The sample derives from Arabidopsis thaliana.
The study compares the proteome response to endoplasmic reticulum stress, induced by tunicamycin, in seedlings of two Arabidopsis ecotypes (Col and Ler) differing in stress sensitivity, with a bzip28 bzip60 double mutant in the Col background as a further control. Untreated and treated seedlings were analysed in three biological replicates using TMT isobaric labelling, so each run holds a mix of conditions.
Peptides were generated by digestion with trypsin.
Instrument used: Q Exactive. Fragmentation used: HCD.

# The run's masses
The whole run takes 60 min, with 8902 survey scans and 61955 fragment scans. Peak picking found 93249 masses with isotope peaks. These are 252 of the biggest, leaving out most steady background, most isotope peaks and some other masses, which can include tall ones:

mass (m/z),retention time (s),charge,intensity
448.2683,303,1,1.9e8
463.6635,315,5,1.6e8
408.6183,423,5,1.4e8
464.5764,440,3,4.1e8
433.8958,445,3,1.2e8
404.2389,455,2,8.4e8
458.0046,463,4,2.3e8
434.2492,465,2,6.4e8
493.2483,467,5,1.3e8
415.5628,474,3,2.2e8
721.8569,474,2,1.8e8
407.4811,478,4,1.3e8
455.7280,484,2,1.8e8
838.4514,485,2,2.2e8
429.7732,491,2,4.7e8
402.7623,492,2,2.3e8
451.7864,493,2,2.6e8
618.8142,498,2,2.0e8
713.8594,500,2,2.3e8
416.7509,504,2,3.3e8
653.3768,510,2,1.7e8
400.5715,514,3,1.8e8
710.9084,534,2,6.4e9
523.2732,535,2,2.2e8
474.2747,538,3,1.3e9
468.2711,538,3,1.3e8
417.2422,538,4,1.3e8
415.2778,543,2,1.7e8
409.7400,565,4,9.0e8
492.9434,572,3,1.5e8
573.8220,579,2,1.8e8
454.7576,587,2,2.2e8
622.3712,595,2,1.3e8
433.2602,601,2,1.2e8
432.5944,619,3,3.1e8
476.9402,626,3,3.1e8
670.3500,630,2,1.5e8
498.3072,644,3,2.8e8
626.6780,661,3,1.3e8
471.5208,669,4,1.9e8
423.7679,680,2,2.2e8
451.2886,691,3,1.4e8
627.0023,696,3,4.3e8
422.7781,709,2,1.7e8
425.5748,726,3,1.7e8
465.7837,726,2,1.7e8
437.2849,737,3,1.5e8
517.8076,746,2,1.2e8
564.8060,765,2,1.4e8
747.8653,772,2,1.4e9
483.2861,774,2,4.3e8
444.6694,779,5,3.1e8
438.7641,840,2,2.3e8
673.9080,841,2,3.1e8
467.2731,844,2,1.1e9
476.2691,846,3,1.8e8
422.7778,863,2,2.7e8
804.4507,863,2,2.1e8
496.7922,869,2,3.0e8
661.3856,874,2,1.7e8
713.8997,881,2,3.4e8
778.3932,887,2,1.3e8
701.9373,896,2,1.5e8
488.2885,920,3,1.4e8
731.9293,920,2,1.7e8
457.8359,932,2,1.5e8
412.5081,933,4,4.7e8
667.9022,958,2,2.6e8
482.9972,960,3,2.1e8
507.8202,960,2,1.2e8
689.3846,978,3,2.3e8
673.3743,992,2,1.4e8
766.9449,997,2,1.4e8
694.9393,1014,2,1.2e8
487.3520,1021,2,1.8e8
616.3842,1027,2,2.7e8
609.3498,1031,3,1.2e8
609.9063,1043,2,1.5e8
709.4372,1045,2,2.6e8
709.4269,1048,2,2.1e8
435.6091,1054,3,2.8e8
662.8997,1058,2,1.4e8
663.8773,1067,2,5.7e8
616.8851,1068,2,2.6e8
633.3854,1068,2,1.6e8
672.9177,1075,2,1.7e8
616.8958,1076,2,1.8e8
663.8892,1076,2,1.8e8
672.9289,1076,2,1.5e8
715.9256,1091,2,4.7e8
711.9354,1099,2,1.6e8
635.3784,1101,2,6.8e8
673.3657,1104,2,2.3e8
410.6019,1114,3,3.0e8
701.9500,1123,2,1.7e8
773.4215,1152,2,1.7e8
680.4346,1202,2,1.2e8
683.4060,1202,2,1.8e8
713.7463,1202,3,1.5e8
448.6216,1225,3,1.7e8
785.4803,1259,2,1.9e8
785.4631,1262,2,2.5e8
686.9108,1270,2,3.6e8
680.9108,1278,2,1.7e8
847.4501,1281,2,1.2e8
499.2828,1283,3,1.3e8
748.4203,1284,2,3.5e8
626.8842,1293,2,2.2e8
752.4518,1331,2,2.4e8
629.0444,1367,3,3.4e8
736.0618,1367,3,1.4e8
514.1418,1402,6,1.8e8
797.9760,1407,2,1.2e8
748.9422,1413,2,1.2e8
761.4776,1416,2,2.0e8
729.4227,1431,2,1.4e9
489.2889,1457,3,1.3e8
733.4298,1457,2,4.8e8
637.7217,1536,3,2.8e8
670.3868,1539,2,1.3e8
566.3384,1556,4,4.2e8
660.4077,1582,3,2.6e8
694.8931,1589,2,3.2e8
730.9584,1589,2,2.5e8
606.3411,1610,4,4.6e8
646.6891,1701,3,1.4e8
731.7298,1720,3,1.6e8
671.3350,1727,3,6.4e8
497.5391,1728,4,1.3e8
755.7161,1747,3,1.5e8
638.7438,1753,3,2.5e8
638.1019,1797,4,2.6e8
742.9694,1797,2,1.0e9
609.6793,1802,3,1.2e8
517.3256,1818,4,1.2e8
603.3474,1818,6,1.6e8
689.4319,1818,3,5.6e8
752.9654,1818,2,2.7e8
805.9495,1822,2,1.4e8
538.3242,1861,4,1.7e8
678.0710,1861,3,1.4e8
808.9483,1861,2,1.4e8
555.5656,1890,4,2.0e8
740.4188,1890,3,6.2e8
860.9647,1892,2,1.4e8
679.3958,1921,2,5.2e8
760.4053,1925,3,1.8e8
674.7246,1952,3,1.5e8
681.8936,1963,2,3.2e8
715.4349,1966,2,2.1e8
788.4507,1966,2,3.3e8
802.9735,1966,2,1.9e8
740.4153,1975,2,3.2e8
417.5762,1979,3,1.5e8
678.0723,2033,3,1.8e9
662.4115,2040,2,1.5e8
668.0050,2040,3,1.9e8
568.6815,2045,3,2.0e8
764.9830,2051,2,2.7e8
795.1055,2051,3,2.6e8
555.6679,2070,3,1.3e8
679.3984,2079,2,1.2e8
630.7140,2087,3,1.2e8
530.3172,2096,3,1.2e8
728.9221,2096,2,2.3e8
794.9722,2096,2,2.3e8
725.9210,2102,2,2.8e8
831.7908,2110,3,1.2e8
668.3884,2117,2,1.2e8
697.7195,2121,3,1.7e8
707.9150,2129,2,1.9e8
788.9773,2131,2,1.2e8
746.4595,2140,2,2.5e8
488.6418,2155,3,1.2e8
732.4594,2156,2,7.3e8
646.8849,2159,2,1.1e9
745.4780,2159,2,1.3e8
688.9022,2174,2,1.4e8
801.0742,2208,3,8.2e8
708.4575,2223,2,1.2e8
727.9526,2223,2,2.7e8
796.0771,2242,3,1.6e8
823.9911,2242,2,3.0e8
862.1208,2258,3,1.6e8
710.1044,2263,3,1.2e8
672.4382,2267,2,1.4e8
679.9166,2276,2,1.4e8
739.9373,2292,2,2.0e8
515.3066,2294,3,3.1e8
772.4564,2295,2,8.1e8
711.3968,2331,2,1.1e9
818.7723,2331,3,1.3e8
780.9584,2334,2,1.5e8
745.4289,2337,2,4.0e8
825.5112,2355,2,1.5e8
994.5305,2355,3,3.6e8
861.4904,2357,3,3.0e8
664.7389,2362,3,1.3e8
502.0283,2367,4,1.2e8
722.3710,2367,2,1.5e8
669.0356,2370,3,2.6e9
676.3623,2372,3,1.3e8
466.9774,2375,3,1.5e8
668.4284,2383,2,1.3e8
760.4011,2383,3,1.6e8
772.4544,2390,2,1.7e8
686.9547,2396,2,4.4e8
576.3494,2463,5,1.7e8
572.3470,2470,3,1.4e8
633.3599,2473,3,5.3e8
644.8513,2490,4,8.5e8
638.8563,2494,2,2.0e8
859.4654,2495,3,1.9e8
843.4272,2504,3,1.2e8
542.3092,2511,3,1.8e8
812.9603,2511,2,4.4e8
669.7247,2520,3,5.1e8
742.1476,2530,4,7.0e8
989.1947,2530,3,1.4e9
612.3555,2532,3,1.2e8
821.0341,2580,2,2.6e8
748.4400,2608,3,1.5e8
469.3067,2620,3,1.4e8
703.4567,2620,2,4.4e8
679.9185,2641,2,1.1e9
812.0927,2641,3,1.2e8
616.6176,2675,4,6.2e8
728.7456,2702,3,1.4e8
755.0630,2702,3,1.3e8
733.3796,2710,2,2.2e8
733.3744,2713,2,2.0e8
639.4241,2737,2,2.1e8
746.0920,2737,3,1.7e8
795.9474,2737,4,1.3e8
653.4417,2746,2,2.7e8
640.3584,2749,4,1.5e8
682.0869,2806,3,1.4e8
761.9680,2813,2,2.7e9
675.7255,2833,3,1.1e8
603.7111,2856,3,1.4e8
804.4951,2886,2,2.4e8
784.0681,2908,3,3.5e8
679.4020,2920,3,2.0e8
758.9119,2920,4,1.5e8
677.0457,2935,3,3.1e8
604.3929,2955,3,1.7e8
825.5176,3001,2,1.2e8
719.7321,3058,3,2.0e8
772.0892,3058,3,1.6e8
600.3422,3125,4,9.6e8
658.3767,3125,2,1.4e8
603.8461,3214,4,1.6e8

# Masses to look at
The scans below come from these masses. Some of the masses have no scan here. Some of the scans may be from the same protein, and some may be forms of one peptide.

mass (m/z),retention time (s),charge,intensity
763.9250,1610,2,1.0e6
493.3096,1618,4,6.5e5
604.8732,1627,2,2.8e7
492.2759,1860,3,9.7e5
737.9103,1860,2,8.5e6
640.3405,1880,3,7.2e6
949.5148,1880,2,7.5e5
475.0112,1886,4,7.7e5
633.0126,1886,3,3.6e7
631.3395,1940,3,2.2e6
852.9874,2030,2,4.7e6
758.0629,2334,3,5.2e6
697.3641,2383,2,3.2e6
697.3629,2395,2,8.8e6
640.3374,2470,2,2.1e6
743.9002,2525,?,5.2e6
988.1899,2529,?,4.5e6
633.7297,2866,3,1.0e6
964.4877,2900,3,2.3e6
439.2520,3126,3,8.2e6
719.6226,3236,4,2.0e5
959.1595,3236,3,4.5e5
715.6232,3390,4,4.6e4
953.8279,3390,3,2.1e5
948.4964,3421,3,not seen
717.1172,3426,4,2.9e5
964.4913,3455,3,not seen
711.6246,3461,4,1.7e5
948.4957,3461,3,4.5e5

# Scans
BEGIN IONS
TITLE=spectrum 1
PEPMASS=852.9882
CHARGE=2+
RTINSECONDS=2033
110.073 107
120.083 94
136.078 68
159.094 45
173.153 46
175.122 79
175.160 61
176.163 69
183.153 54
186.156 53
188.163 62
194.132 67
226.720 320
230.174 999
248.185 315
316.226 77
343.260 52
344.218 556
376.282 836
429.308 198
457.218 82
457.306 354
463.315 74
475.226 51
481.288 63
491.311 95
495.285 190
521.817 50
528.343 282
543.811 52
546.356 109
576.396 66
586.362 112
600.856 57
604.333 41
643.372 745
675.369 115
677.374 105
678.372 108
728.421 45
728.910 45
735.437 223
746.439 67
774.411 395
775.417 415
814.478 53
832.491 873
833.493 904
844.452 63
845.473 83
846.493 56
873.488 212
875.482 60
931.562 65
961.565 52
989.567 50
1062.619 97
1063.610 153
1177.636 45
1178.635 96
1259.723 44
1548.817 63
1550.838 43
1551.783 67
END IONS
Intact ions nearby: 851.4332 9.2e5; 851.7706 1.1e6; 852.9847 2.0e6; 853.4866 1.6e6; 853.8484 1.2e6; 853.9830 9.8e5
Likeliest peptide: [+229.1629]-NIAN[+0.9840]MVPPFDK[+229.1629] (0.99)
Source protein: Beta carbonic anhydrase 2, chloroplastic (BCA2, P42737) (or a close relative)
Fragment matches:
m/z 120.083: immonium F
m/z 230.174: cleaved tag
m/z 316.226: a1
m/z 344.218: b1
m/z 376.282: y1
m/z 429.308: a2
m/z 457.218: int PPFD
m/z 457.306: b2
m/z 491.311: y2
m/z 528.343: b3
m/z 643.372: b4
m/z 735.437: y4
m/z 774.411: b5
m/z 814.478: y5-H2O
m/z 832.491: y5
m/z 833.493: y5 M+1
m/z 873.488: b6
m/z 931.562: y6
m/z 1177.636: y8

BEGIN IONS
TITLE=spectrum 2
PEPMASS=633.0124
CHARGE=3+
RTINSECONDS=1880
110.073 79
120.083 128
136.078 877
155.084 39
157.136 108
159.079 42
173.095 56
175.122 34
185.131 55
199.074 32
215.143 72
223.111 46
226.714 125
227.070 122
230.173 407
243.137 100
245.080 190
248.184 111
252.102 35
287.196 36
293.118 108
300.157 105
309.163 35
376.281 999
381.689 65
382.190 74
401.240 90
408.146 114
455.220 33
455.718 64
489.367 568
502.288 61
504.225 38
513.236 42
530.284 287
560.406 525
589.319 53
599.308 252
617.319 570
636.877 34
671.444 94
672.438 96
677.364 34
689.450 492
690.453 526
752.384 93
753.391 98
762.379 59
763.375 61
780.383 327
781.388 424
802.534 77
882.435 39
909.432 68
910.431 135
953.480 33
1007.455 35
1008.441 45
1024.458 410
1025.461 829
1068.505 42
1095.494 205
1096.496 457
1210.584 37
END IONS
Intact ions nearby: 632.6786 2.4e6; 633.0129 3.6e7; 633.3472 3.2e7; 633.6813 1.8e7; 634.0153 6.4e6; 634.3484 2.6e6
Likeliest peptide: [+229.1629]-GNESYEDAIEALK[+229.1629] (0.99)
Source protein: Beta carbonic anhydrase 2, chloroplastic (BCA2, P42737)
Fragment matches:
m/z 136.078: immonium Y
m/z 157.136: int AI-CO
m/z 185.131: int AI
m/z 215.143: int IE-CO
m/z 227.070: int ED-H2O
m/z 230.173: cleaved tag
m/z 243.137: int IE
m/z 245.080: int ED
m/z 287.196: b1
m/z 293.118: int YE
m/z 300.157: int DAI
m/z 376.281: y1
m/z 401.240: b2
m/z 408.146: int YED
m/z 489.367: y2
m/z 502.288: a3
m/z 530.284: b3
m/z 560.406: y3
m/z 589.319: a4
m/z 599.308: b4-H2O
m/z 617.319: b4
m/z 671.444: y4-H2O
m/z 689.450: y4
m/z 752.384: a5
m/z 762.379: b5-H2O
m/z 780.383: b5
m/z 802.534: y5
m/z 909.432: b6
m/z 1024.458: b7
m/z 1095.494: b8

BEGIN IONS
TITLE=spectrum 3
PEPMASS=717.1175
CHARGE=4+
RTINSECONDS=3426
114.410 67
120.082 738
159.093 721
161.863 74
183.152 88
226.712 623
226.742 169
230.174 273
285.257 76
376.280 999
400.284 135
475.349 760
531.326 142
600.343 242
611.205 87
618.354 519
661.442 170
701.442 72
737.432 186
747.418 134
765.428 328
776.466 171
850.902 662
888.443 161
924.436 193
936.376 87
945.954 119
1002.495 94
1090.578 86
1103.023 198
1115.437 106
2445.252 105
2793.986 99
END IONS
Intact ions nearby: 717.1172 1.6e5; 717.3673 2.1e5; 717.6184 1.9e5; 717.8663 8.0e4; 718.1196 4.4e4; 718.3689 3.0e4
Likeliest peptide: [+229.1629]-GLMSFPLDGNNSTDFIEDWVK[+229.1629] and a sodium ion in place of a proton (+21.982 Da), position not fixed by the fragments (0.90)
Source protein: Beta carbonic anhydrase 2, chloroplastic (BCA2, P42737) (or a close relative)
Fragment matches:
m/z 120.082: immonium F
m/z 159.093: immonium W
m/z 230.174: cleaved tag
m/z 376.280: y1
m/z 400.284: b2
m/z 475.349: y2
m/z 531.326: b3
m/z 600.343: b4-H2O
m/z 618.354: b4
m/z 661.442: y3
m/z 737.432: a5
m/z 747.418: b5-H2O
m/z 765.428: b5
m/z 776.466: y4
m/z 850.902: y12-H2O 2+
m/z 888.443: y13 2+
m/z 945.954: y14 2+
m/z 1002.495: y15 2+
m/z 1090.578: b8

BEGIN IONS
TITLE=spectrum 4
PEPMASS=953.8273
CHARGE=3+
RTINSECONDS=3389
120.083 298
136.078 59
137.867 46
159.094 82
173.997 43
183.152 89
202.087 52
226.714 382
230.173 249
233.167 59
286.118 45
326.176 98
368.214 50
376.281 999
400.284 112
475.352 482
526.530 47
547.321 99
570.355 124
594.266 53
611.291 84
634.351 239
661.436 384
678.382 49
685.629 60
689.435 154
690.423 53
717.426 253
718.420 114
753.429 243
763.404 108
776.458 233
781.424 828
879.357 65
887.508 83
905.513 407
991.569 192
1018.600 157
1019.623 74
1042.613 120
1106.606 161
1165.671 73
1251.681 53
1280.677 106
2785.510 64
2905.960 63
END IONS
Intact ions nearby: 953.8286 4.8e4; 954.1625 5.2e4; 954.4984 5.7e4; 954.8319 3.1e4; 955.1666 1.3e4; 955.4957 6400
Compared with scan 3, the neutral mass is about 5.98 Da lighter. The peaks in common include that scan's b2, y1, y2, y3 and y4.
Likeliest peptide: [+229.1629]-GLM[+15.9949]SFPLDGNNSTDFIEDWVK[+229.1629] (0.99)
Source protein: Beta carbonic anhydrase 2, chloroplastic (BCA2, P42737) (or a close relative)
Fragment matches:
m/z 120.083: immonium F
m/z 159.094: immonium W
m/z 202.087: int NS
m/z 230.173: cleaved tag
m/z 286.118: int GNN
m/z 326.176: int PLD
m/z 376.281: y1
m/z 400.284: b2
m/z 475.352: y2
m/z 547.321: b3
m/z 570.355: b4-CH4SO
m/z 611.291: int PLDGNN
m/z 634.351: b4
m/z 661.436: y3
m/z 717.426: b5-CH4SO
m/z 718.420: b5-CH4SO M+1
m/z 753.429: a5
m/z 763.404: b5-H2O
m/z 776.458: y4
m/z 781.424: b5
m/z 887.508: y5-H2O
m/z 905.513: y5
m/z 991.569: b7
m/z 1018.600: y6
m/z 1106.606: b8
m/z 1165.671: y7
m/z 1280.677: y8

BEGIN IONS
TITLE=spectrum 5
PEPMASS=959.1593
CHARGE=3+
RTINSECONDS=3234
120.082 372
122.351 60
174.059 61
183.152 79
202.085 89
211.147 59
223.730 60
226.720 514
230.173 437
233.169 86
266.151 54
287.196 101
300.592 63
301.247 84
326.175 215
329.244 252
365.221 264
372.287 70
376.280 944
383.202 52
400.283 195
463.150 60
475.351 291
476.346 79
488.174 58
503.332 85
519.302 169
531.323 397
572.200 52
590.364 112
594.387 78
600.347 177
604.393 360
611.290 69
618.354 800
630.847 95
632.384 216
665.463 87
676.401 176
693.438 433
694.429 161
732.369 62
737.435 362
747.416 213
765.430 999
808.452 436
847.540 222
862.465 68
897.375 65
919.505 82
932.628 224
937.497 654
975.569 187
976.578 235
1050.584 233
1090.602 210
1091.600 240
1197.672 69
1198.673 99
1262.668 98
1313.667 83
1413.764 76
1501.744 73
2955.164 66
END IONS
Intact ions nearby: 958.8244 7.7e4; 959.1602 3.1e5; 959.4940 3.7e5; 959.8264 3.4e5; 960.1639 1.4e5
Relative to scan 3, this peptide measures about 10.02 Da heavier. Shared peaks include that scan's b2, b3, b4, b5, b8, y1 and y2.
Likeliest peptide: [+229.1629]-GLMSFPLDGNNSTDFIEDW[+31.9898]VK[+229.1629] (0.90)
Source protein: Beta carbonic anhydrase 2, chloroplastic (BCA2, P42737) (or a close relative)
Fragment matches:
m/z 120.082: immonium F
m/z 183.152: int PL-CO
m/z 202.085: int NS
m/z 211.147: int PL
m/z 230.173: cleaved tag
m/z 287.196: b1
m/z 326.175: int PLD
m/z 372.287: a2
m/z 376.280: y1
m/z 383.202: int PLDG
m/z 400.283: b2
m/z 463.150: int EDW[+31.9898]
m/z 475.351: y2
m/z 503.332: a3
m/z 531.323: b3
m/z 590.364: a4
m/z 600.347: b4-H2O
m/z 611.290: int PLDGNN
m/z 618.354: b4
m/z 676.401: y3-NH3
m/z 737.435: a5
m/z 747.416: b5-H2O
m/z 765.430: b5
m/z 808.452: y4
m/z 937.497: y5
m/z 975.569: b7
m/z 1050.584: y6
m/z 1090.602: b8
m/z 1091.600: b8 M+1

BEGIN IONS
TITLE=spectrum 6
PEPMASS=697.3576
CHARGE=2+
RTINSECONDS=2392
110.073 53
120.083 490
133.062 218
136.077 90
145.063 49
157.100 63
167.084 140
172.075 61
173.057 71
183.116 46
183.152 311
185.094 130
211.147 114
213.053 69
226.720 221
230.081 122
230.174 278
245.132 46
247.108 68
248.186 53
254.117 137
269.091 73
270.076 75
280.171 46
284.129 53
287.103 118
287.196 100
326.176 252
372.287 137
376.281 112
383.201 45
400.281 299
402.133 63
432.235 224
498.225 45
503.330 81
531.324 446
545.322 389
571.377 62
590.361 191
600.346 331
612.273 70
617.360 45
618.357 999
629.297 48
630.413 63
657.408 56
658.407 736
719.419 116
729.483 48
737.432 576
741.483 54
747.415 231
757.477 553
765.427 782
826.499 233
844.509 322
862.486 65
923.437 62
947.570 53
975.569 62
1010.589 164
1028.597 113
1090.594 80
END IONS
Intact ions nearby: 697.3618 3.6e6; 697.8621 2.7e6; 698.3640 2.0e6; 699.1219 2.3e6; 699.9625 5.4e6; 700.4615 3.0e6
Against scan 3, this peptide measures about 1471.74 Da lighter. Shared peaks include that scan's b2, b3, b4, b5 and b8.
Likeliest peptide: [+229.1629]-GLMSFPLDGNN (0.99)
Source protein: Beta carbonic anhydrase 2, chloroplastic (BCA2, P42737) (or a close relative)
Fragment matches:
m/z 120.083: immonium F
m/z 133.062: y1
m/z 145.063: int DG-CO
m/z 172.075: int GN
m/z 173.057: int DG
m/z 183.152: int PL-CO
m/z 211.147: int PL
m/z 230.081: y2-NH3
m/z 230.174: cleaved tag
m/z 245.132: int LM
m/z 247.108: y2
m/z 287.103: y3-NH3
m/z 287.196: b1
m/z 326.176: int PLD
m/z 372.287: a2
m/z 383.201: int PLDG
m/z 400.281: b2
m/z 402.133: y4-NH3
m/z 503.330: a3
m/z 531.324: b3
m/z 590.361: a4
m/z 600.346: b4-H2O
m/z 612.273: y6-NH3
m/z 618.357: b4
m/z 629.297: y6
m/z 737.432: a5
m/z 747.415: b5-H2O
m/z 765.427: b5
m/z 862.486: b6
m/z 947.570: a7
m/z 975.569: b7
m/z 1090.594: b8

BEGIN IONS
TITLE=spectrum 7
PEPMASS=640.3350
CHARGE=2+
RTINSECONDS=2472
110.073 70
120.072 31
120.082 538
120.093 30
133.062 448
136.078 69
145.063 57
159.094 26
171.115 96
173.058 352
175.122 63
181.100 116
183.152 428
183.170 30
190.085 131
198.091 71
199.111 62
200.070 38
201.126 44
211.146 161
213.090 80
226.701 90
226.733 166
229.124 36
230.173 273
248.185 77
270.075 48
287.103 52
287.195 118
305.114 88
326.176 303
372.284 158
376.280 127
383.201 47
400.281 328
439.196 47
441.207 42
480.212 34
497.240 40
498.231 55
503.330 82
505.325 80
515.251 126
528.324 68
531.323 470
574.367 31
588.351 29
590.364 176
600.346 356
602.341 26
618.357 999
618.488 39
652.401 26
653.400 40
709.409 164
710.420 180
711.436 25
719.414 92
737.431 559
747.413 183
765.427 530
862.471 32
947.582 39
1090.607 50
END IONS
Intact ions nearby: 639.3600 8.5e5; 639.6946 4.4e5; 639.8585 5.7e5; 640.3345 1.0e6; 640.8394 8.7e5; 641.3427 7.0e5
Against scan 6, the neutral mass is about 114.05 Da lighter. Recurring here: that scan's b1, b2, b3, b4, b5 and y1. Moved by the same mass: scan 6's y6 to 515.251 (y5 here).
Likeliest peptide: [+229.1629]-GLMSFPLDGN (0.90)
Source protein: Beta carbonic anhydrase 2, chloroplastic (BCA2, P42737) (or a close relative)
Fragment matches:
m/z 120.082: immonium F
m/z 133.062: y1
m/z 173.058: y2-NH3
m/z 183.152: int PL-CO
m/z 190.085: y2
m/z 201.126: int LD-CO
m/z 211.146: int PL
m/z 229.124: int LD
m/z 230.173: cleaved tag
m/z 287.103: y3-H2O
m/z 287.195: b1
m/z 305.114: y3
m/z 326.176: int PLD
m/z 372.284: a2
m/z 383.201: int PLDG
m/z 400.281: b2
m/z 497.240: y5-H2O
m/z 498.231: y5-NH3
m/z 503.330: a3
m/z 515.251: y5
m/z 531.323: b3
m/z 590.364: a4
m/z 600.346: b4-H2O
m/z 618.357: b4
m/z 737.431: a5
m/z 747.413: b5-H2O
m/z 765.427: b5

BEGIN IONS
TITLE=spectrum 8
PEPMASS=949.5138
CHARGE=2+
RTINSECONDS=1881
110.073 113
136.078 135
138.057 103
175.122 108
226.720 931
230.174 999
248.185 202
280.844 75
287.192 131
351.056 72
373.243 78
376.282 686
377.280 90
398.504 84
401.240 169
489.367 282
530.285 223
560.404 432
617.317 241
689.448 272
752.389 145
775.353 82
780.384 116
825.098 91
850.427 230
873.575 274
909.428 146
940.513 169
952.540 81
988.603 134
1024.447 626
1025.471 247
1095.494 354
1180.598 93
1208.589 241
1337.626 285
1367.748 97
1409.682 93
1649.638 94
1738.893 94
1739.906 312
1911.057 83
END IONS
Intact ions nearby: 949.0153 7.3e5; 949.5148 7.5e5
Likeliest peptide: [+229.1629]-GNESYEDAIEALK[+229.1629] picked at isotope +1 (0.99)
Source protein: Beta carbonic anhydrase 2, chloroplastic (BCA2, P42737)
Fragment matches:
m/z 136.078: immonium Y
m/z 230.174: cleaved tag
m/z 287.192: b1
m/z 373.243: a2
m/z 376.282: y1
m/z 377.280: y1 M+1
m/z 401.240: b2
m/z 489.367: y2
m/z 530.285: b3
m/z 560.404: y3
m/z 617.317: b4
m/z 689.448: y4
m/z 752.389: a5
m/z 780.384: b5
m/z 873.575: y6
m/z 909.428: b6
m/z 988.603: y7
m/z 1095.494: b8
m/z 1180.598: a9
m/z 1208.589: b9
m/z 1337.626: b10
m/z 1367.748: y10

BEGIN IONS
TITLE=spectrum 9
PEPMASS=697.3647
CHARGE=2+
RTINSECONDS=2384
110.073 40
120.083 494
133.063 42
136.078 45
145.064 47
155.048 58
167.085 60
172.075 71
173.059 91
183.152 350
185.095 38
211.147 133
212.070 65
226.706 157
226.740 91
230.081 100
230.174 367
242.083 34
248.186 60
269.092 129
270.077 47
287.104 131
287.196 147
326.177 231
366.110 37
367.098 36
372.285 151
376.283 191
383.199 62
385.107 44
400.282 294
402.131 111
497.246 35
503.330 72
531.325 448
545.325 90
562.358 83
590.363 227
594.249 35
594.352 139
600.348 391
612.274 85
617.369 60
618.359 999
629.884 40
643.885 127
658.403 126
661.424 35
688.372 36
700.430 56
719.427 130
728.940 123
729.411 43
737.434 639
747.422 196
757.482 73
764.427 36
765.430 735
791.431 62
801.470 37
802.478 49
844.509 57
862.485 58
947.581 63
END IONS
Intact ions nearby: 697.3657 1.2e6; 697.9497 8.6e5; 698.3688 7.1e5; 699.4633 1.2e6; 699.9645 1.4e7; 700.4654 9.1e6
The same precursor as scan 6 and at about the same time. Recurring here: that scan's b1, b2, b3, b4, b5, b6 and y1.
Likeliest peptide: [+229.1629]-GLMSFPLDGNN (0.99)
Source protein: Beta carbonic anhydrase 2, chloroplastic (BCA2, P42737) (or a close relative)
Fragment matches:
m/z 120.083: immonium F
m/z 133.063: y1
m/z 145.064: int DG-CO
m/z 172.075: int GN
m/z 173.059: int DG
m/z 183.152: int PL-CO
m/z 211.147: int PL
m/z 230.081: y2-NH3
m/z 230.174: cleaved tag
m/z 287.104: y3-NH3
m/z 287.196: b1
m/z 326.177: int PLD
m/z 372.285: a2
m/z 383.199: int PLDG
m/z 400.282: b2
m/z 402.131: y4-NH3
m/z 497.246: int PLDGN
m/z 503.330: a3
m/z 531.325: b3
m/z 590.363: a4
m/z 600.348: b4-H2O
m/z 612.274: y6-NH3
m/z 618.359: b4
m/z 737.434: a5
m/z 747.422: b5-H2O
m/z 765.430: b5
m/z 862.485: b6

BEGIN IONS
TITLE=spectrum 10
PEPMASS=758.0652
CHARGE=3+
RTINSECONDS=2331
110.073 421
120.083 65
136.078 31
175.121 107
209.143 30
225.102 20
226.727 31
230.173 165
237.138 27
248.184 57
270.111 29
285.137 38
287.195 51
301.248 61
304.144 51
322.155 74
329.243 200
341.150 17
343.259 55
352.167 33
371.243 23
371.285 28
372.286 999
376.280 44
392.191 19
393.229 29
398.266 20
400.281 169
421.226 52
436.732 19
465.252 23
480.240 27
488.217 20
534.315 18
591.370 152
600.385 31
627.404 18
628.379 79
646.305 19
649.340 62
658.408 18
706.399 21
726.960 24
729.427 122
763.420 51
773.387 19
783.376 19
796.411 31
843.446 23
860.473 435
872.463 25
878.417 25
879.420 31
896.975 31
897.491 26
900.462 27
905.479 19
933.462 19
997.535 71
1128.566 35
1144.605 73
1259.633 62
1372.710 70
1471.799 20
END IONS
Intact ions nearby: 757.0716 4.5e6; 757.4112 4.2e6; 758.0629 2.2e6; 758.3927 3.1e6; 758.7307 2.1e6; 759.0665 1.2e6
Likeliest peptide: [+229.1629]-VC[+47.9847]PSHVLDFHPGDAFVVR (0.90)
Source protein: Beta carbonic anhydrase 2, chloroplastic (BCA2, P42737)
Fragment matches:
m/z 110.073: immonium H
m/z 120.083: immonium F
m/z 175.121: y1
m/z 209.143: int HV-CO
m/z 225.102: int SH
m/z 230.173: cleaved tag
m/z 237.138: int HV
m/z 270.111: int PGD
m/z 285.137: int FH
m/z 301.248: a1
m/z 304.144: int PSH-H2O
m/z 322.155: int PSH
m/z 329.243: b1
m/z 341.150: int PGDA
m/z 392.191: b5-H2O 2+
m/z 421.226: int PSHV
m/z 465.252: int HVLD
m/z 480.240: b2
m/z 488.217: int PGDAF
m/z 534.315: int PSHVL
m/z 591.370: y5
m/z 649.340: int PSHVLD
m/z 706.399: y6
m/z 763.420: y7
m/z 783.376: b5-H2O
m/z 796.411: y14-NH3 2+
m/z 843.446: y8-NH3
m/z 860.473: y8
m/z 872.463: a6
m/z 896.975: y16 2+
m/z 897.491: y16 2+ M+1
m/z 900.462: b6
m/z 997.535: y9
m/z 1128.566: b8
m/z 1144.605: y10
m/z 1259.633: y11
m/z 1372.710: y12
m/z 1471.799: y13

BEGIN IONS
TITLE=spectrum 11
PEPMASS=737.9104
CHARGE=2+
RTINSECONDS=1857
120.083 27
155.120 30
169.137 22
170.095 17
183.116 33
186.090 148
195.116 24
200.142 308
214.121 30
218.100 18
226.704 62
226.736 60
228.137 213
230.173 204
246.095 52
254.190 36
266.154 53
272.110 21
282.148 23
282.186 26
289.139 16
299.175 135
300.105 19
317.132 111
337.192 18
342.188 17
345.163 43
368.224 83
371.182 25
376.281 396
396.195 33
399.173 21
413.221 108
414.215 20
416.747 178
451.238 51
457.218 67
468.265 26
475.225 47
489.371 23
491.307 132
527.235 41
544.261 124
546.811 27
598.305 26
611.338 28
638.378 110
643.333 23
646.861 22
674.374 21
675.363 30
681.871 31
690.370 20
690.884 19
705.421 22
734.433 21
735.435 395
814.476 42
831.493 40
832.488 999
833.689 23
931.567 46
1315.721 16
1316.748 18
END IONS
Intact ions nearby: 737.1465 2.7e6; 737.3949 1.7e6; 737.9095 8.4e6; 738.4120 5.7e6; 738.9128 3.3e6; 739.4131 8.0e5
Against scan 1, the neutral mass is about 230.16 Da lighter. The peaks in common include that scan's y1, y2, y4, y5 and y6. Shifted by that mass: scan 1's b4 to 413.221, b5 to 544.261, b6 to 643.333.
Likeliest peptide: NIANMVPPFDK[+229.1629] (0.99)
Source protein: Beta carbonic anhydrase 2, chloroplastic (BCA2, P42737) (or a close relative)
Fragment matches:
m/z 120.083: immonium F
m/z 186.090: int AN
m/z 195.116: int PP
m/z 200.142: a2
m/z 218.100: int NM-CO
m/z 228.137: b2
m/z 230.173: cleaved tag
m/z 246.095: int NM
m/z 282.148: b3-NH3
m/z 299.175: b3
m/z 317.132: int ANM
m/z 342.188: int PPF
m/z 345.163: int NMV
m/z 376.281: y1
m/z 396.195: b4-NH3
m/z 413.221: b4
m/z 416.747: y5 2+
m/z 457.218: int PPFD
m/z 491.307: y2
m/z 527.235: b5-NH3
m/z 544.261: b5
m/z 638.378: y3
m/z 643.333: b6
m/z 735.435: y4
m/z 814.476: y5-H2O
m/z 832.488: y5
m/z 931.567: y6

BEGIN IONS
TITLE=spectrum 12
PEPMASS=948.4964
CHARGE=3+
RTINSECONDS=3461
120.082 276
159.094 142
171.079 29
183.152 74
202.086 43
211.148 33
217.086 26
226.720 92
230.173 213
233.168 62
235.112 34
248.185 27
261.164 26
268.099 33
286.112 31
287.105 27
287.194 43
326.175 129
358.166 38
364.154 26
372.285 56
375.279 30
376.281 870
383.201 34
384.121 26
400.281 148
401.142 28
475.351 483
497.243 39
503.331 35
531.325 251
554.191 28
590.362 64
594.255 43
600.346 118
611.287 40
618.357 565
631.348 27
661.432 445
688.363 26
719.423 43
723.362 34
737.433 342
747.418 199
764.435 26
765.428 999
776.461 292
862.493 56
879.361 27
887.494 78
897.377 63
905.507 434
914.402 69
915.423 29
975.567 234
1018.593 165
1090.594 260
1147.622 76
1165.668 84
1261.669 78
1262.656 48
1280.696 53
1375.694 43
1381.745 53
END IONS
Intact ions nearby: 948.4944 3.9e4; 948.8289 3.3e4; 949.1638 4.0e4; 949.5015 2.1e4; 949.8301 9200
Compared with scan 4, the neutral mass is about 15.99 Da lighter. Recurring here: that scan's y1, y2, y3, y4, y5, y6, y7 and y8. Shifted by that mass: that scan's b3 to 531.325, b4 to 618.357, b5 to 765.428, b7 to 975.567, b8 to 1090.594.
Likeliest peptide: [+229.1629]-GLMSFPLDGNNSTDFIEDWVK[+229.1629] (0.99)
Source protein: Beta carbonic anhydrase 2, chloroplastic (BCA2, P42737) (or a close relative)
Fragment matches:
m/z 120.082: immonium F
m/z 159.094: immonium W
m/z 183.152: int PL-CO
m/z 202.086: int NS
m/z 211.148: int PL
m/z 217.086: int TD
m/z 230.173: cleaved tag
m/z 233.168: int FI-CO
m/z 235.112: int SF
m/z 261.164: int FI
m/z 287.105: int DGN
m/z 287.194: b1
m/z 326.175: int PLD
m/z 358.166: int IED
m/z 364.154: int TDF
m/z 372.285: a2
m/z 376.281: y1
m/z 383.201: int PLDG
m/z 400.281: b2
m/z 401.142: int DGNN
m/z 475.351: y2
m/z 497.243: int PLDGN
m/z 503.331: a3
m/z 531.325: b3
m/z 590.362: a4
m/z 600.346: b4-H2O
m/z 611.287: int PLDGNN
m/z 618.357: b4
m/z 661.432: y3
m/z 737.433: a5
m/z 747.418: b5-H2O
m/z 765.428: b5
m/z 776.461: y4
m/z 887.494: y5-H2O
m/z 905.507: y5
m/z 975.567: b7
m/z 1018.593: y6
m/z 1090.594: b8
m/z 1147.622: b9
m/z 1165.668: y7
m/z 1261.669: b10
m/z 1262.656: b10 M+1
m/z 1280.696: y8
m/z 1381.745: y9

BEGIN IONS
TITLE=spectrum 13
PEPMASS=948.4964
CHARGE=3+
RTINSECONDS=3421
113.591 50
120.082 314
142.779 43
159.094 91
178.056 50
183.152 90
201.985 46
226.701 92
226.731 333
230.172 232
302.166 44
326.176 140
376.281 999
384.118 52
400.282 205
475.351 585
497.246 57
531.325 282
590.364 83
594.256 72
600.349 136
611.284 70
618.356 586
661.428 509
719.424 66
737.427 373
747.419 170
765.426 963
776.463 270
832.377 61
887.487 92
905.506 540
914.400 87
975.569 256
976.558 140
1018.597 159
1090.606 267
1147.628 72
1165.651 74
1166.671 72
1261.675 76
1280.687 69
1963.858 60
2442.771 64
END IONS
The same precursor as scan 12. Shared peaks include scan 12's y1, y2, y3, y4, y5, y6, y7 and y8.
Likeliest peptide: [+229.1629]-GLMSFPLDGNNSTDFIEDWVK[+229.1629] (0.99)
Source protein: Beta carbonic anhydrase 2, chloroplastic (BCA2, P42737) (or a close relative)
Fragment matches:
m/z 120.082: immonium F
m/z 159.094: immonium W
m/z 230.172: cleaved tag
m/z 326.176: int PLD
m/z 376.281: y1
m/z 400.282: b2
m/z 475.351: y2
m/z 497.246: int PLDGN
m/z 531.325: b3
m/z 590.364: a4
m/z 600.349: b4-H2O
m/z 611.284: int PLDGNN
m/z 618.356: b4
m/z 661.428: y3
m/z 737.427: a5
m/z 747.419: b5-H2O
m/z 765.426: b5
m/z 776.463: y4
m/z 887.487: y5-H2O
m/z 905.506: y5
m/z 975.569: b7
m/z 976.558: b7 M+1
m/z 1018.597: y6
m/z 1090.606: b8
m/z 1147.628: b9
m/z 1165.651: y7
m/z 1166.671: y7 M+1
m/z 1261.675: b10
m/z 1280.687: y8

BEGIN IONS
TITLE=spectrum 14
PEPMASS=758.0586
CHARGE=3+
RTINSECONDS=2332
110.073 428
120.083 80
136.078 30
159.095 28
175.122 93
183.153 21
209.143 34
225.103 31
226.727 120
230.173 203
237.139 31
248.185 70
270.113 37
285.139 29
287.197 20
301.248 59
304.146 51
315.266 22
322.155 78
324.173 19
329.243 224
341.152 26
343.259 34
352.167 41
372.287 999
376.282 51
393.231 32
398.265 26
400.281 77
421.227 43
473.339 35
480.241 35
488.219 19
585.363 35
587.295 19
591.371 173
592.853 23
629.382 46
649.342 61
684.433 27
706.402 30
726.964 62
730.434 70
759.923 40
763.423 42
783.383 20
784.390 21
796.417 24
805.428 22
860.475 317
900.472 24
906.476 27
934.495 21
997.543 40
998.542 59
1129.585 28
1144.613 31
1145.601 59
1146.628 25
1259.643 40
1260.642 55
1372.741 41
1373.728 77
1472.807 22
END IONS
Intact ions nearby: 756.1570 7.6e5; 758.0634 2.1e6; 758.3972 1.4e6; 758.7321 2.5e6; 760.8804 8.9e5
The same precursor as scan 10 and at about the same time. Recurring here: scan 10's y1, y5, y6, y7, y8, y9, y10 and y11.
Likeliest peptide: [+229.1629]-VC[+47.9847]PSHVLDFHPGDAFVVR (0.90)
Source protein: Beta carbonic anhydrase 2, chloroplastic (BCA2, P42737)
Fragment matches:
m/z 110.073: immonium H
m/z 120.083: immonium F
m/z 175.122: y1
m/z 230.173: cleaved tag
m/z 270.113: int PGD
m/z 301.248: a1
m/z 304.146: int PSH-H2O
m/z 322.155: int PSH
m/z 324.173: int SHV
m/z 329.243: b1
m/z 341.152: int PGDA
m/z 421.227: int PSHV
m/z 480.241: b2
m/z 488.219: int PGDAF
m/z 587.295: int PGDAFV
m/z 591.371: y5
m/z 649.342: int PSHVLD
m/z 706.402: y6
m/z 763.423: y7
m/z 783.383: b5-H2O
m/z 784.390: b5-H2O M+1
m/z 796.417: y14-NH3 2+
m/z 860.475: y8
m/z 900.472: b6
m/z 997.543: y9
m/z 1144.613: y10
m/z 1259.643: y11
m/z 1260.642: y11 M+1
m/z 1372.741: y12

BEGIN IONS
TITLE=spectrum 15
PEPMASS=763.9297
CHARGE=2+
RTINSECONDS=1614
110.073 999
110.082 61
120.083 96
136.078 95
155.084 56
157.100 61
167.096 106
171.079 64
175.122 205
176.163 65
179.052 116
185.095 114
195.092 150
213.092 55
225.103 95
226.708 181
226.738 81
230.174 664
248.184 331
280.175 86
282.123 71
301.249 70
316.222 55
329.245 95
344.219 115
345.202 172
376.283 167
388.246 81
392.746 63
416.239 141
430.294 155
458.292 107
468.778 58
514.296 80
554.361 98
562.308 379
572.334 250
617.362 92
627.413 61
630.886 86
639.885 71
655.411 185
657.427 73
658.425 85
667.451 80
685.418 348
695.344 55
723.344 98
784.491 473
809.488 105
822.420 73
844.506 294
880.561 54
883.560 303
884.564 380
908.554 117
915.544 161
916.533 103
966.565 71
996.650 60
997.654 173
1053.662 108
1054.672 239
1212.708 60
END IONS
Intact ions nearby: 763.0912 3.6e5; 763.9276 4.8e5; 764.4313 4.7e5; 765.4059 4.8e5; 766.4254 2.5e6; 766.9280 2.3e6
Likeliest peptide: [+229.1629]-VENIVVIGHSAC[+57.0215] (0.99)
Source protein: Beta carbonic anhydrase 2, chloroplastic (BCA2, P42737) (or a close relative)
Fragment matches:
m/z 110.073: immonium H
m/z 179.052: y1
m/z 230.174: cleaved tag
m/z 282.123: int GHS
m/z 301.249: a1
m/z 329.245: b1
m/z 430.294: a2
m/z 458.292: b2
m/z 572.334: b3
m/z 657.427: a4
m/z 685.418: b4
m/z 784.491: b5
m/z 883.560: b6
m/z 996.650: b7
m/z 1053.662: b8

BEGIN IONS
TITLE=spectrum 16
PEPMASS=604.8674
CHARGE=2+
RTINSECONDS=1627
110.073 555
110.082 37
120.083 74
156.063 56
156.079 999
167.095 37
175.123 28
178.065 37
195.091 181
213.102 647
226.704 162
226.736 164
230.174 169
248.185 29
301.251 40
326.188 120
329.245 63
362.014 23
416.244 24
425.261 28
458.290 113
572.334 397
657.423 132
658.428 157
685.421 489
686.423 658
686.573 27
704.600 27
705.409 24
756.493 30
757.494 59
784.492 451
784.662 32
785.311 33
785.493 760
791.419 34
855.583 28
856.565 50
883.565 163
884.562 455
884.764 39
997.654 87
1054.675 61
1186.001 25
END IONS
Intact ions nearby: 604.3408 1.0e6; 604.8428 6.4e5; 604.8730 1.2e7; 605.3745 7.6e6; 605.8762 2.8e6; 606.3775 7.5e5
Relative to scan 15, this peptide measures about 318.12 Da lighter. The peaks in common include scan 15's b1, b2, b3, b4, b5 and b6.
Likeliest peptide: [+229.1629]-VENIVVIGH (0.90)
Source protein: Beta carbonic anhydrase 2, chloroplastic (BCA2, P42737) (or a close relative)
Fragment matches:
m/z 110.073: immonium H
m/z 156.079: y1
m/z 195.091: y2-H2O
m/z 213.102: y2
m/z 230.174: cleaved tag
m/z 301.251: a1
m/z 326.188: y3
m/z 329.245: b1
m/z 425.261: y4
m/z 458.290: b2
m/z 572.334: b3
m/z 657.423: a4
m/z 685.421: b4
m/z 756.493: a5
m/z 784.492: b5
m/z 883.565: b6

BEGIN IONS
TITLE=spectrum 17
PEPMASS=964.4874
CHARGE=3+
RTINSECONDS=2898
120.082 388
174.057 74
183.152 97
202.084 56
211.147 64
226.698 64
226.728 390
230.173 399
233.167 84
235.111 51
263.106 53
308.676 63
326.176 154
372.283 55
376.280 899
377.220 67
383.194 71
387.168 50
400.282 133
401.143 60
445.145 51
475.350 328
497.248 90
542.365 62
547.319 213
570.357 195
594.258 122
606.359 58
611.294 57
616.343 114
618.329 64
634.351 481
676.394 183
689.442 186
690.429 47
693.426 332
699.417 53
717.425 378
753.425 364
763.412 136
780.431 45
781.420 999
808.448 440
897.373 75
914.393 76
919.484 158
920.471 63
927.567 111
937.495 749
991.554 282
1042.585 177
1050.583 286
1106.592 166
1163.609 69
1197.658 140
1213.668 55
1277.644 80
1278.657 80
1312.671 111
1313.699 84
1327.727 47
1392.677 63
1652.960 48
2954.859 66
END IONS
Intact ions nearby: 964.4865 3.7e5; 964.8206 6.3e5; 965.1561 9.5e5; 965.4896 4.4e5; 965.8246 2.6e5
Against scan 5, this peptide measures about 15.98 Da heavier. Shared peaks include that scan's b2, y1, y2, y4, y5 and y6. Moved by the same mass: that scan's b3 to 547.319, b4 to 634.351, b5 to 781.420, b7 to 991.554, b8 to 1106.592.
Likeliest peptide: [+229.1629]-GLM[+15.9949]SFPLDGNNSTDFIEDW[+31.9898]VK[+229.1629] (0.90)
Source protein: Beta carbonic anhydrase 2, chloroplastic (BCA2, P42737) (or a close relative)
Fragment matches:
m/z 120.082: immonium F
m/z 183.152: int PL-CO
m/z 202.084: int NS
m/z 211.147: int PL
m/z 230.173: cleaved tag
m/z 235.111: int SF
m/z 263.106: int DF
m/z 326.176: int PLD
m/z 372.283: a2
m/z 376.280: y1
m/z 383.194: int PLDG
m/z 400.282: b2
m/z 401.143: int DGNN
m/z 475.350: y2
m/z 497.248: int PLDGN
m/z 547.319: b3
m/z 570.357: b4-CH4SO
m/z 606.359: a4
m/z 611.294: int PLDGNN
m/z 616.343: b4-H2O
m/z 634.351: b4
m/z 676.394: y3-NH3
m/z 693.426: y3
m/z 717.425: b5-CH4SO
m/z 753.425: a5
m/z 763.412: b5-H2O
m/z 781.420: b5
m/z 808.448: y4
m/z 919.484: y5-H2O
m/z 920.471: y5-NH3
m/z 927.567: b7-CH4SO
m/z 937.495: y5
m/z 991.554: b7
m/z 1042.585: b8-CH4SO
m/z 1050.583: y6
m/z 1106.592: b8
m/z 1163.609: b9
m/z 1197.658: y7
m/z 1213.668: b10-CH4SO
m/z 1277.644: b10
m/z 1278.657: b10 M+1
m/z 1312.671: y8

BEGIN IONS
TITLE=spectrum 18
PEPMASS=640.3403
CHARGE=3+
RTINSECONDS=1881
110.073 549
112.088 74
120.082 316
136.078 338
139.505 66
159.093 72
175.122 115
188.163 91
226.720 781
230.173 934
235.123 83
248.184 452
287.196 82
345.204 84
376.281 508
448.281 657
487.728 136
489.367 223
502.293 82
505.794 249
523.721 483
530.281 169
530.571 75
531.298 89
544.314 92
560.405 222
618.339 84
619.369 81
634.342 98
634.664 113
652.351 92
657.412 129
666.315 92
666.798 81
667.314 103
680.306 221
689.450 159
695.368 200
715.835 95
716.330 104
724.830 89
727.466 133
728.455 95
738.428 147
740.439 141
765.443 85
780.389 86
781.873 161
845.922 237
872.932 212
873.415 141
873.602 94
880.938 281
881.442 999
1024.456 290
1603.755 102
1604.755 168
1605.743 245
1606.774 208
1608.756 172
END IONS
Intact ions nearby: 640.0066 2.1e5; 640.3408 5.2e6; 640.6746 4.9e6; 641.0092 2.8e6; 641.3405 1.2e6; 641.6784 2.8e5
Against scan 2, the neutral mass is about 21.98 Da heavier. Shared peaks include that scan's b1, b3, b5, b7, y1, y2 and y3.
Likeliest peptide: [+229.1629]-GNESYEDAIEALK[+229.1629] plus a sodium ion in place of a proton (+21.982 Da), site not determined (0.90)
Source protein: Beta carbonic anhydrase 2, chloroplastic (BCA2, P42737)
Fragment matches:
m/z 136.078: immonium Y
m/z 230.173: cleaved tag
m/z 287.196: b1
m/z 376.281: y1
m/z 448.281: y6 2+
m/z 489.367: y2
m/z 502.293: a3
m/z 505.794: y7 2+
m/z 530.281: b3
m/z 560.405: y3
m/z 634.342: precursor-H2O 3+
m/z 634.664: precursor-NH3 3+
m/z 695.368: y10 2+
m/z 780.389: b5
m/z 1024.456: b7

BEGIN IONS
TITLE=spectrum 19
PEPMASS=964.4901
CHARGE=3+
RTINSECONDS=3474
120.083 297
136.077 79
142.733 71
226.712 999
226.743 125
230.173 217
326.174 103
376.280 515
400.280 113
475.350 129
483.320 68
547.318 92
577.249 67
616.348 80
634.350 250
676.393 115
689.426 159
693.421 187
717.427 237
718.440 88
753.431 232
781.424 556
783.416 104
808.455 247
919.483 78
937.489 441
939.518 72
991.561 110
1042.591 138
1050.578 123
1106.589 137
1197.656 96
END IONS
Same precursor as scan 17, but 10 min later. The peaks in common include scan 17's b8, y1, y2, y3, y4, y5, y6 and y7.
Likeliest peptide: [+229.1629]-GLM[+15.9949]SFPLDGNNSTDFIEDW[+31.9898]VK[+229.1629] (0.90)
Source protein: Beta carbonic anhydrase 2, chloroplastic (BCA2, P42737) (or a close relative)
Fragment matches:
m/z 120.083: immonium F
m/z 230.173: cleaved tag
m/z 326.174: int PLD
m/z 376.280: y1
m/z 400.280: b2
m/z 475.350: y2
m/z 483.320: b3-CH4SO
m/z 547.318: b3
m/z 634.350: b4
m/z 676.393: y3-NH3
m/z 693.421: y3
m/z 717.427: b5-CH4SO
m/z 718.440: b5-CH4SO M+1
m/z 753.431: a5
m/z 781.424: b5
m/z 808.455: y4
m/z 919.483: y5-H2O
m/z 937.489: y5
m/z 991.561: b7
m/z 1042.591: b8-CH4SO
m/z 1050.578: y6
m/z 1106.589: b8
m/z 1197.656: y7

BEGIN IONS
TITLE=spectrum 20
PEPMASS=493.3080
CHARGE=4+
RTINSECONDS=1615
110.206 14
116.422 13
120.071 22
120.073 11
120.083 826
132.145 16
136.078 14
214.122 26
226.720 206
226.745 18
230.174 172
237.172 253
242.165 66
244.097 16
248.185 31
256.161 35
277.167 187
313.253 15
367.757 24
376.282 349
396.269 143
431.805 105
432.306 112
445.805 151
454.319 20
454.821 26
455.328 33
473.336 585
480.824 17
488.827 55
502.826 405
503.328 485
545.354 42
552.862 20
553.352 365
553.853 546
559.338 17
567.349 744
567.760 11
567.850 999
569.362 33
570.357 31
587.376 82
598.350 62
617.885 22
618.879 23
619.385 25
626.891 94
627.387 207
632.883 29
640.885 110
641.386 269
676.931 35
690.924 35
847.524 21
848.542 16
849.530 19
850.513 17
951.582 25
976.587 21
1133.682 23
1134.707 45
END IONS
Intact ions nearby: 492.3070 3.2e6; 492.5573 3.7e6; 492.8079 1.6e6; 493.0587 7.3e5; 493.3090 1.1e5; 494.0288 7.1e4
Likeliest peptide: no reliable match

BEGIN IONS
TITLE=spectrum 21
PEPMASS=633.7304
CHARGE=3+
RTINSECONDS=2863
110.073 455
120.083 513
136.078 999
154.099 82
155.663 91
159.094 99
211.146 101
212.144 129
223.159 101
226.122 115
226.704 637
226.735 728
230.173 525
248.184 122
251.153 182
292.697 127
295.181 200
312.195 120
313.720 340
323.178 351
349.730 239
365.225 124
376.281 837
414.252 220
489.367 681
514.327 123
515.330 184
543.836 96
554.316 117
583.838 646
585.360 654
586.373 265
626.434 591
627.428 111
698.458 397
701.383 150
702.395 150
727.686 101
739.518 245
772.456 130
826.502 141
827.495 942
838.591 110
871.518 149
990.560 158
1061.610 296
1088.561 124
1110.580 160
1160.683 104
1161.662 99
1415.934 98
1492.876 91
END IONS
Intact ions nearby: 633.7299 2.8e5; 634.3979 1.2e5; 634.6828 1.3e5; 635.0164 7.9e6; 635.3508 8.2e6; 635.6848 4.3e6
Likeliest peptide: [+229.1629]-GVGAAIEYAVLHLK[+229.1629] (0.99)
Source protein: Beta carbonic anhydrase 2, chloroplastic (BCA2, P42737) (or a close relative)
Fragment matches:
m/z 110.073: immonium H
m/z 136.078: immonium Y
m/z 223.159: int LH-CO
m/z 230.173: cleaved tag
m/z 251.153: int LH
m/z 313.720: y3 2+
m/z 376.281: y1
m/z 489.367: y2
m/z 514.327: b4
m/z 585.360: b5
m/z 586.373: b5 M+1
m/z 626.434: y3
m/z 627.428: y3 M+1
m/z 698.458: b6
m/z 739.518: y4
m/z 827.495: b7
m/z 838.591: y5
m/z 990.560: b8
m/z 1061.610: b9
m/z 1160.683: b10

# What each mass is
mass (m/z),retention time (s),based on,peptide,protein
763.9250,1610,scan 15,[+229.1629]-VENIVVIGHSAC[+57.0215],BCA2 (or a close relative)
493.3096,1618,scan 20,unlabelled,-
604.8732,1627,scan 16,[+229.1629]-VENIVVIGH,BCA2 (or a close relative)
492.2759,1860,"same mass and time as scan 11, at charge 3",NIANMVPPFDK[+229.1629],BCA2 (or a close relative)
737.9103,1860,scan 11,NIANMVPPFDK[+229.1629],BCA2 (or a close relative)
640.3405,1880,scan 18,[+229.1629]-GNESYEDAIEALK[+229.1629] + a sodium ion in place of a proton (+21.982 Da) (site open),BCA2
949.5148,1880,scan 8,[+229.1629]-GNESYEDAIEALK[+229.1629] picked at isotope +1,BCA2
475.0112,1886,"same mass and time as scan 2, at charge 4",[+229.1629]-GNESYEDAIEALK[+229.1629],BCA2
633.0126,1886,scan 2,[+229.1629]-GNESYEDAIEALK[+229.1629],BCA2
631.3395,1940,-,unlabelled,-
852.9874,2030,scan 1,[+229.1629]-NIAN[+0.9840]MVPPFDK[+229.1629],BCA2 (or a close relative)
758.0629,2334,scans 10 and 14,[+229.1629]-VC[+47.9847]PSHVLDFHPGDAFVVR,BCA2
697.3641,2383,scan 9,[+229.1629]-GLMSFPLDGNN,BCA2 (or a close relative)
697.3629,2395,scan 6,[+229.1629]-GLMSFPLDGNN,BCA2 (or a close relative)
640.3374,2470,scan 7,[+229.1629]-GLMSFPLDGN,BCA2 (or a close relative)
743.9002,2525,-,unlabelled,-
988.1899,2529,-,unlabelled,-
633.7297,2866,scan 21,[+229.1629]-GVGAAIEYAVLHLK[+229.1629],BCA2 (or a close relative)
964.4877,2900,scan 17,[+229.1629]-GLM[+15.9949]SFPLDGNNSTDFIEDW[+31.9898]VK[+229.1629],BCA2 (or a close relative)
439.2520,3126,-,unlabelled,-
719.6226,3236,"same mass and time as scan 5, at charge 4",[+229.1629]-GLMSFPLDGNNSTDFIEDW[+31.9898]VK[+229.1629],BCA2 (or a close relative)
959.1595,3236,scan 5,[+229.1629]-GLMSFPLDGNNSTDFIEDW[+31.9898]VK[+229.1629],BCA2 (or a close relative)
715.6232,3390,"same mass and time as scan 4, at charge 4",[+229.1629]-GLM[+15.9949]SFPLDGNNSTDFIEDWVK[+229.1629],BCA2 (or a close relative)
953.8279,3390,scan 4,[+229.1629]-GLM[+15.9949]SFPLDGNNSTDFIEDWVK[+229.1629],BCA2 (or a close relative)
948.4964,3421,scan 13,[+229.1629]-GLMSFPLDGNNSTDFIEDWVK[+229.1629],BCA2 (or a close relative)
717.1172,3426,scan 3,[+229.1629]-GLMSFPLDGNNSTDFIEDWVK[+229.1629] with a sodium ion in place of a proton (+21.982 Da); the site is not settled,BCA2 (or a close relative)
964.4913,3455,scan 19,[+229.1629]-GLM[+15.9949]SFPLDGNNSTDFIEDW[+31.9898]VK[+229.1629],BCA2 (or a close relative)
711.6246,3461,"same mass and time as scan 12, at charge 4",[+229.1629]-GLMSFPLDGNNSTDFIEDWVK[+229.1629],BCA2 (or a close relative)
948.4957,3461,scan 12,[+229.1629]-GLMSFPLDGNNSTDFIEDWVK[+229.1629],BCA2 (or a close relative)

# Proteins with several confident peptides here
- Scans 1, 2, 3, 4, 5, 6, 7, 8, 9, 10, 11, 12, 13, 14, 15, 16, 17, 18, 19 and 21: 9 peptides of Beta carbonic anhydrase 2, chloroplastic (BCA2, P42737). These scans cover residues 74-86, 167-195, 200-225 and 230-250 of its 331 residues. 7 of the peptides could also come from a close relative.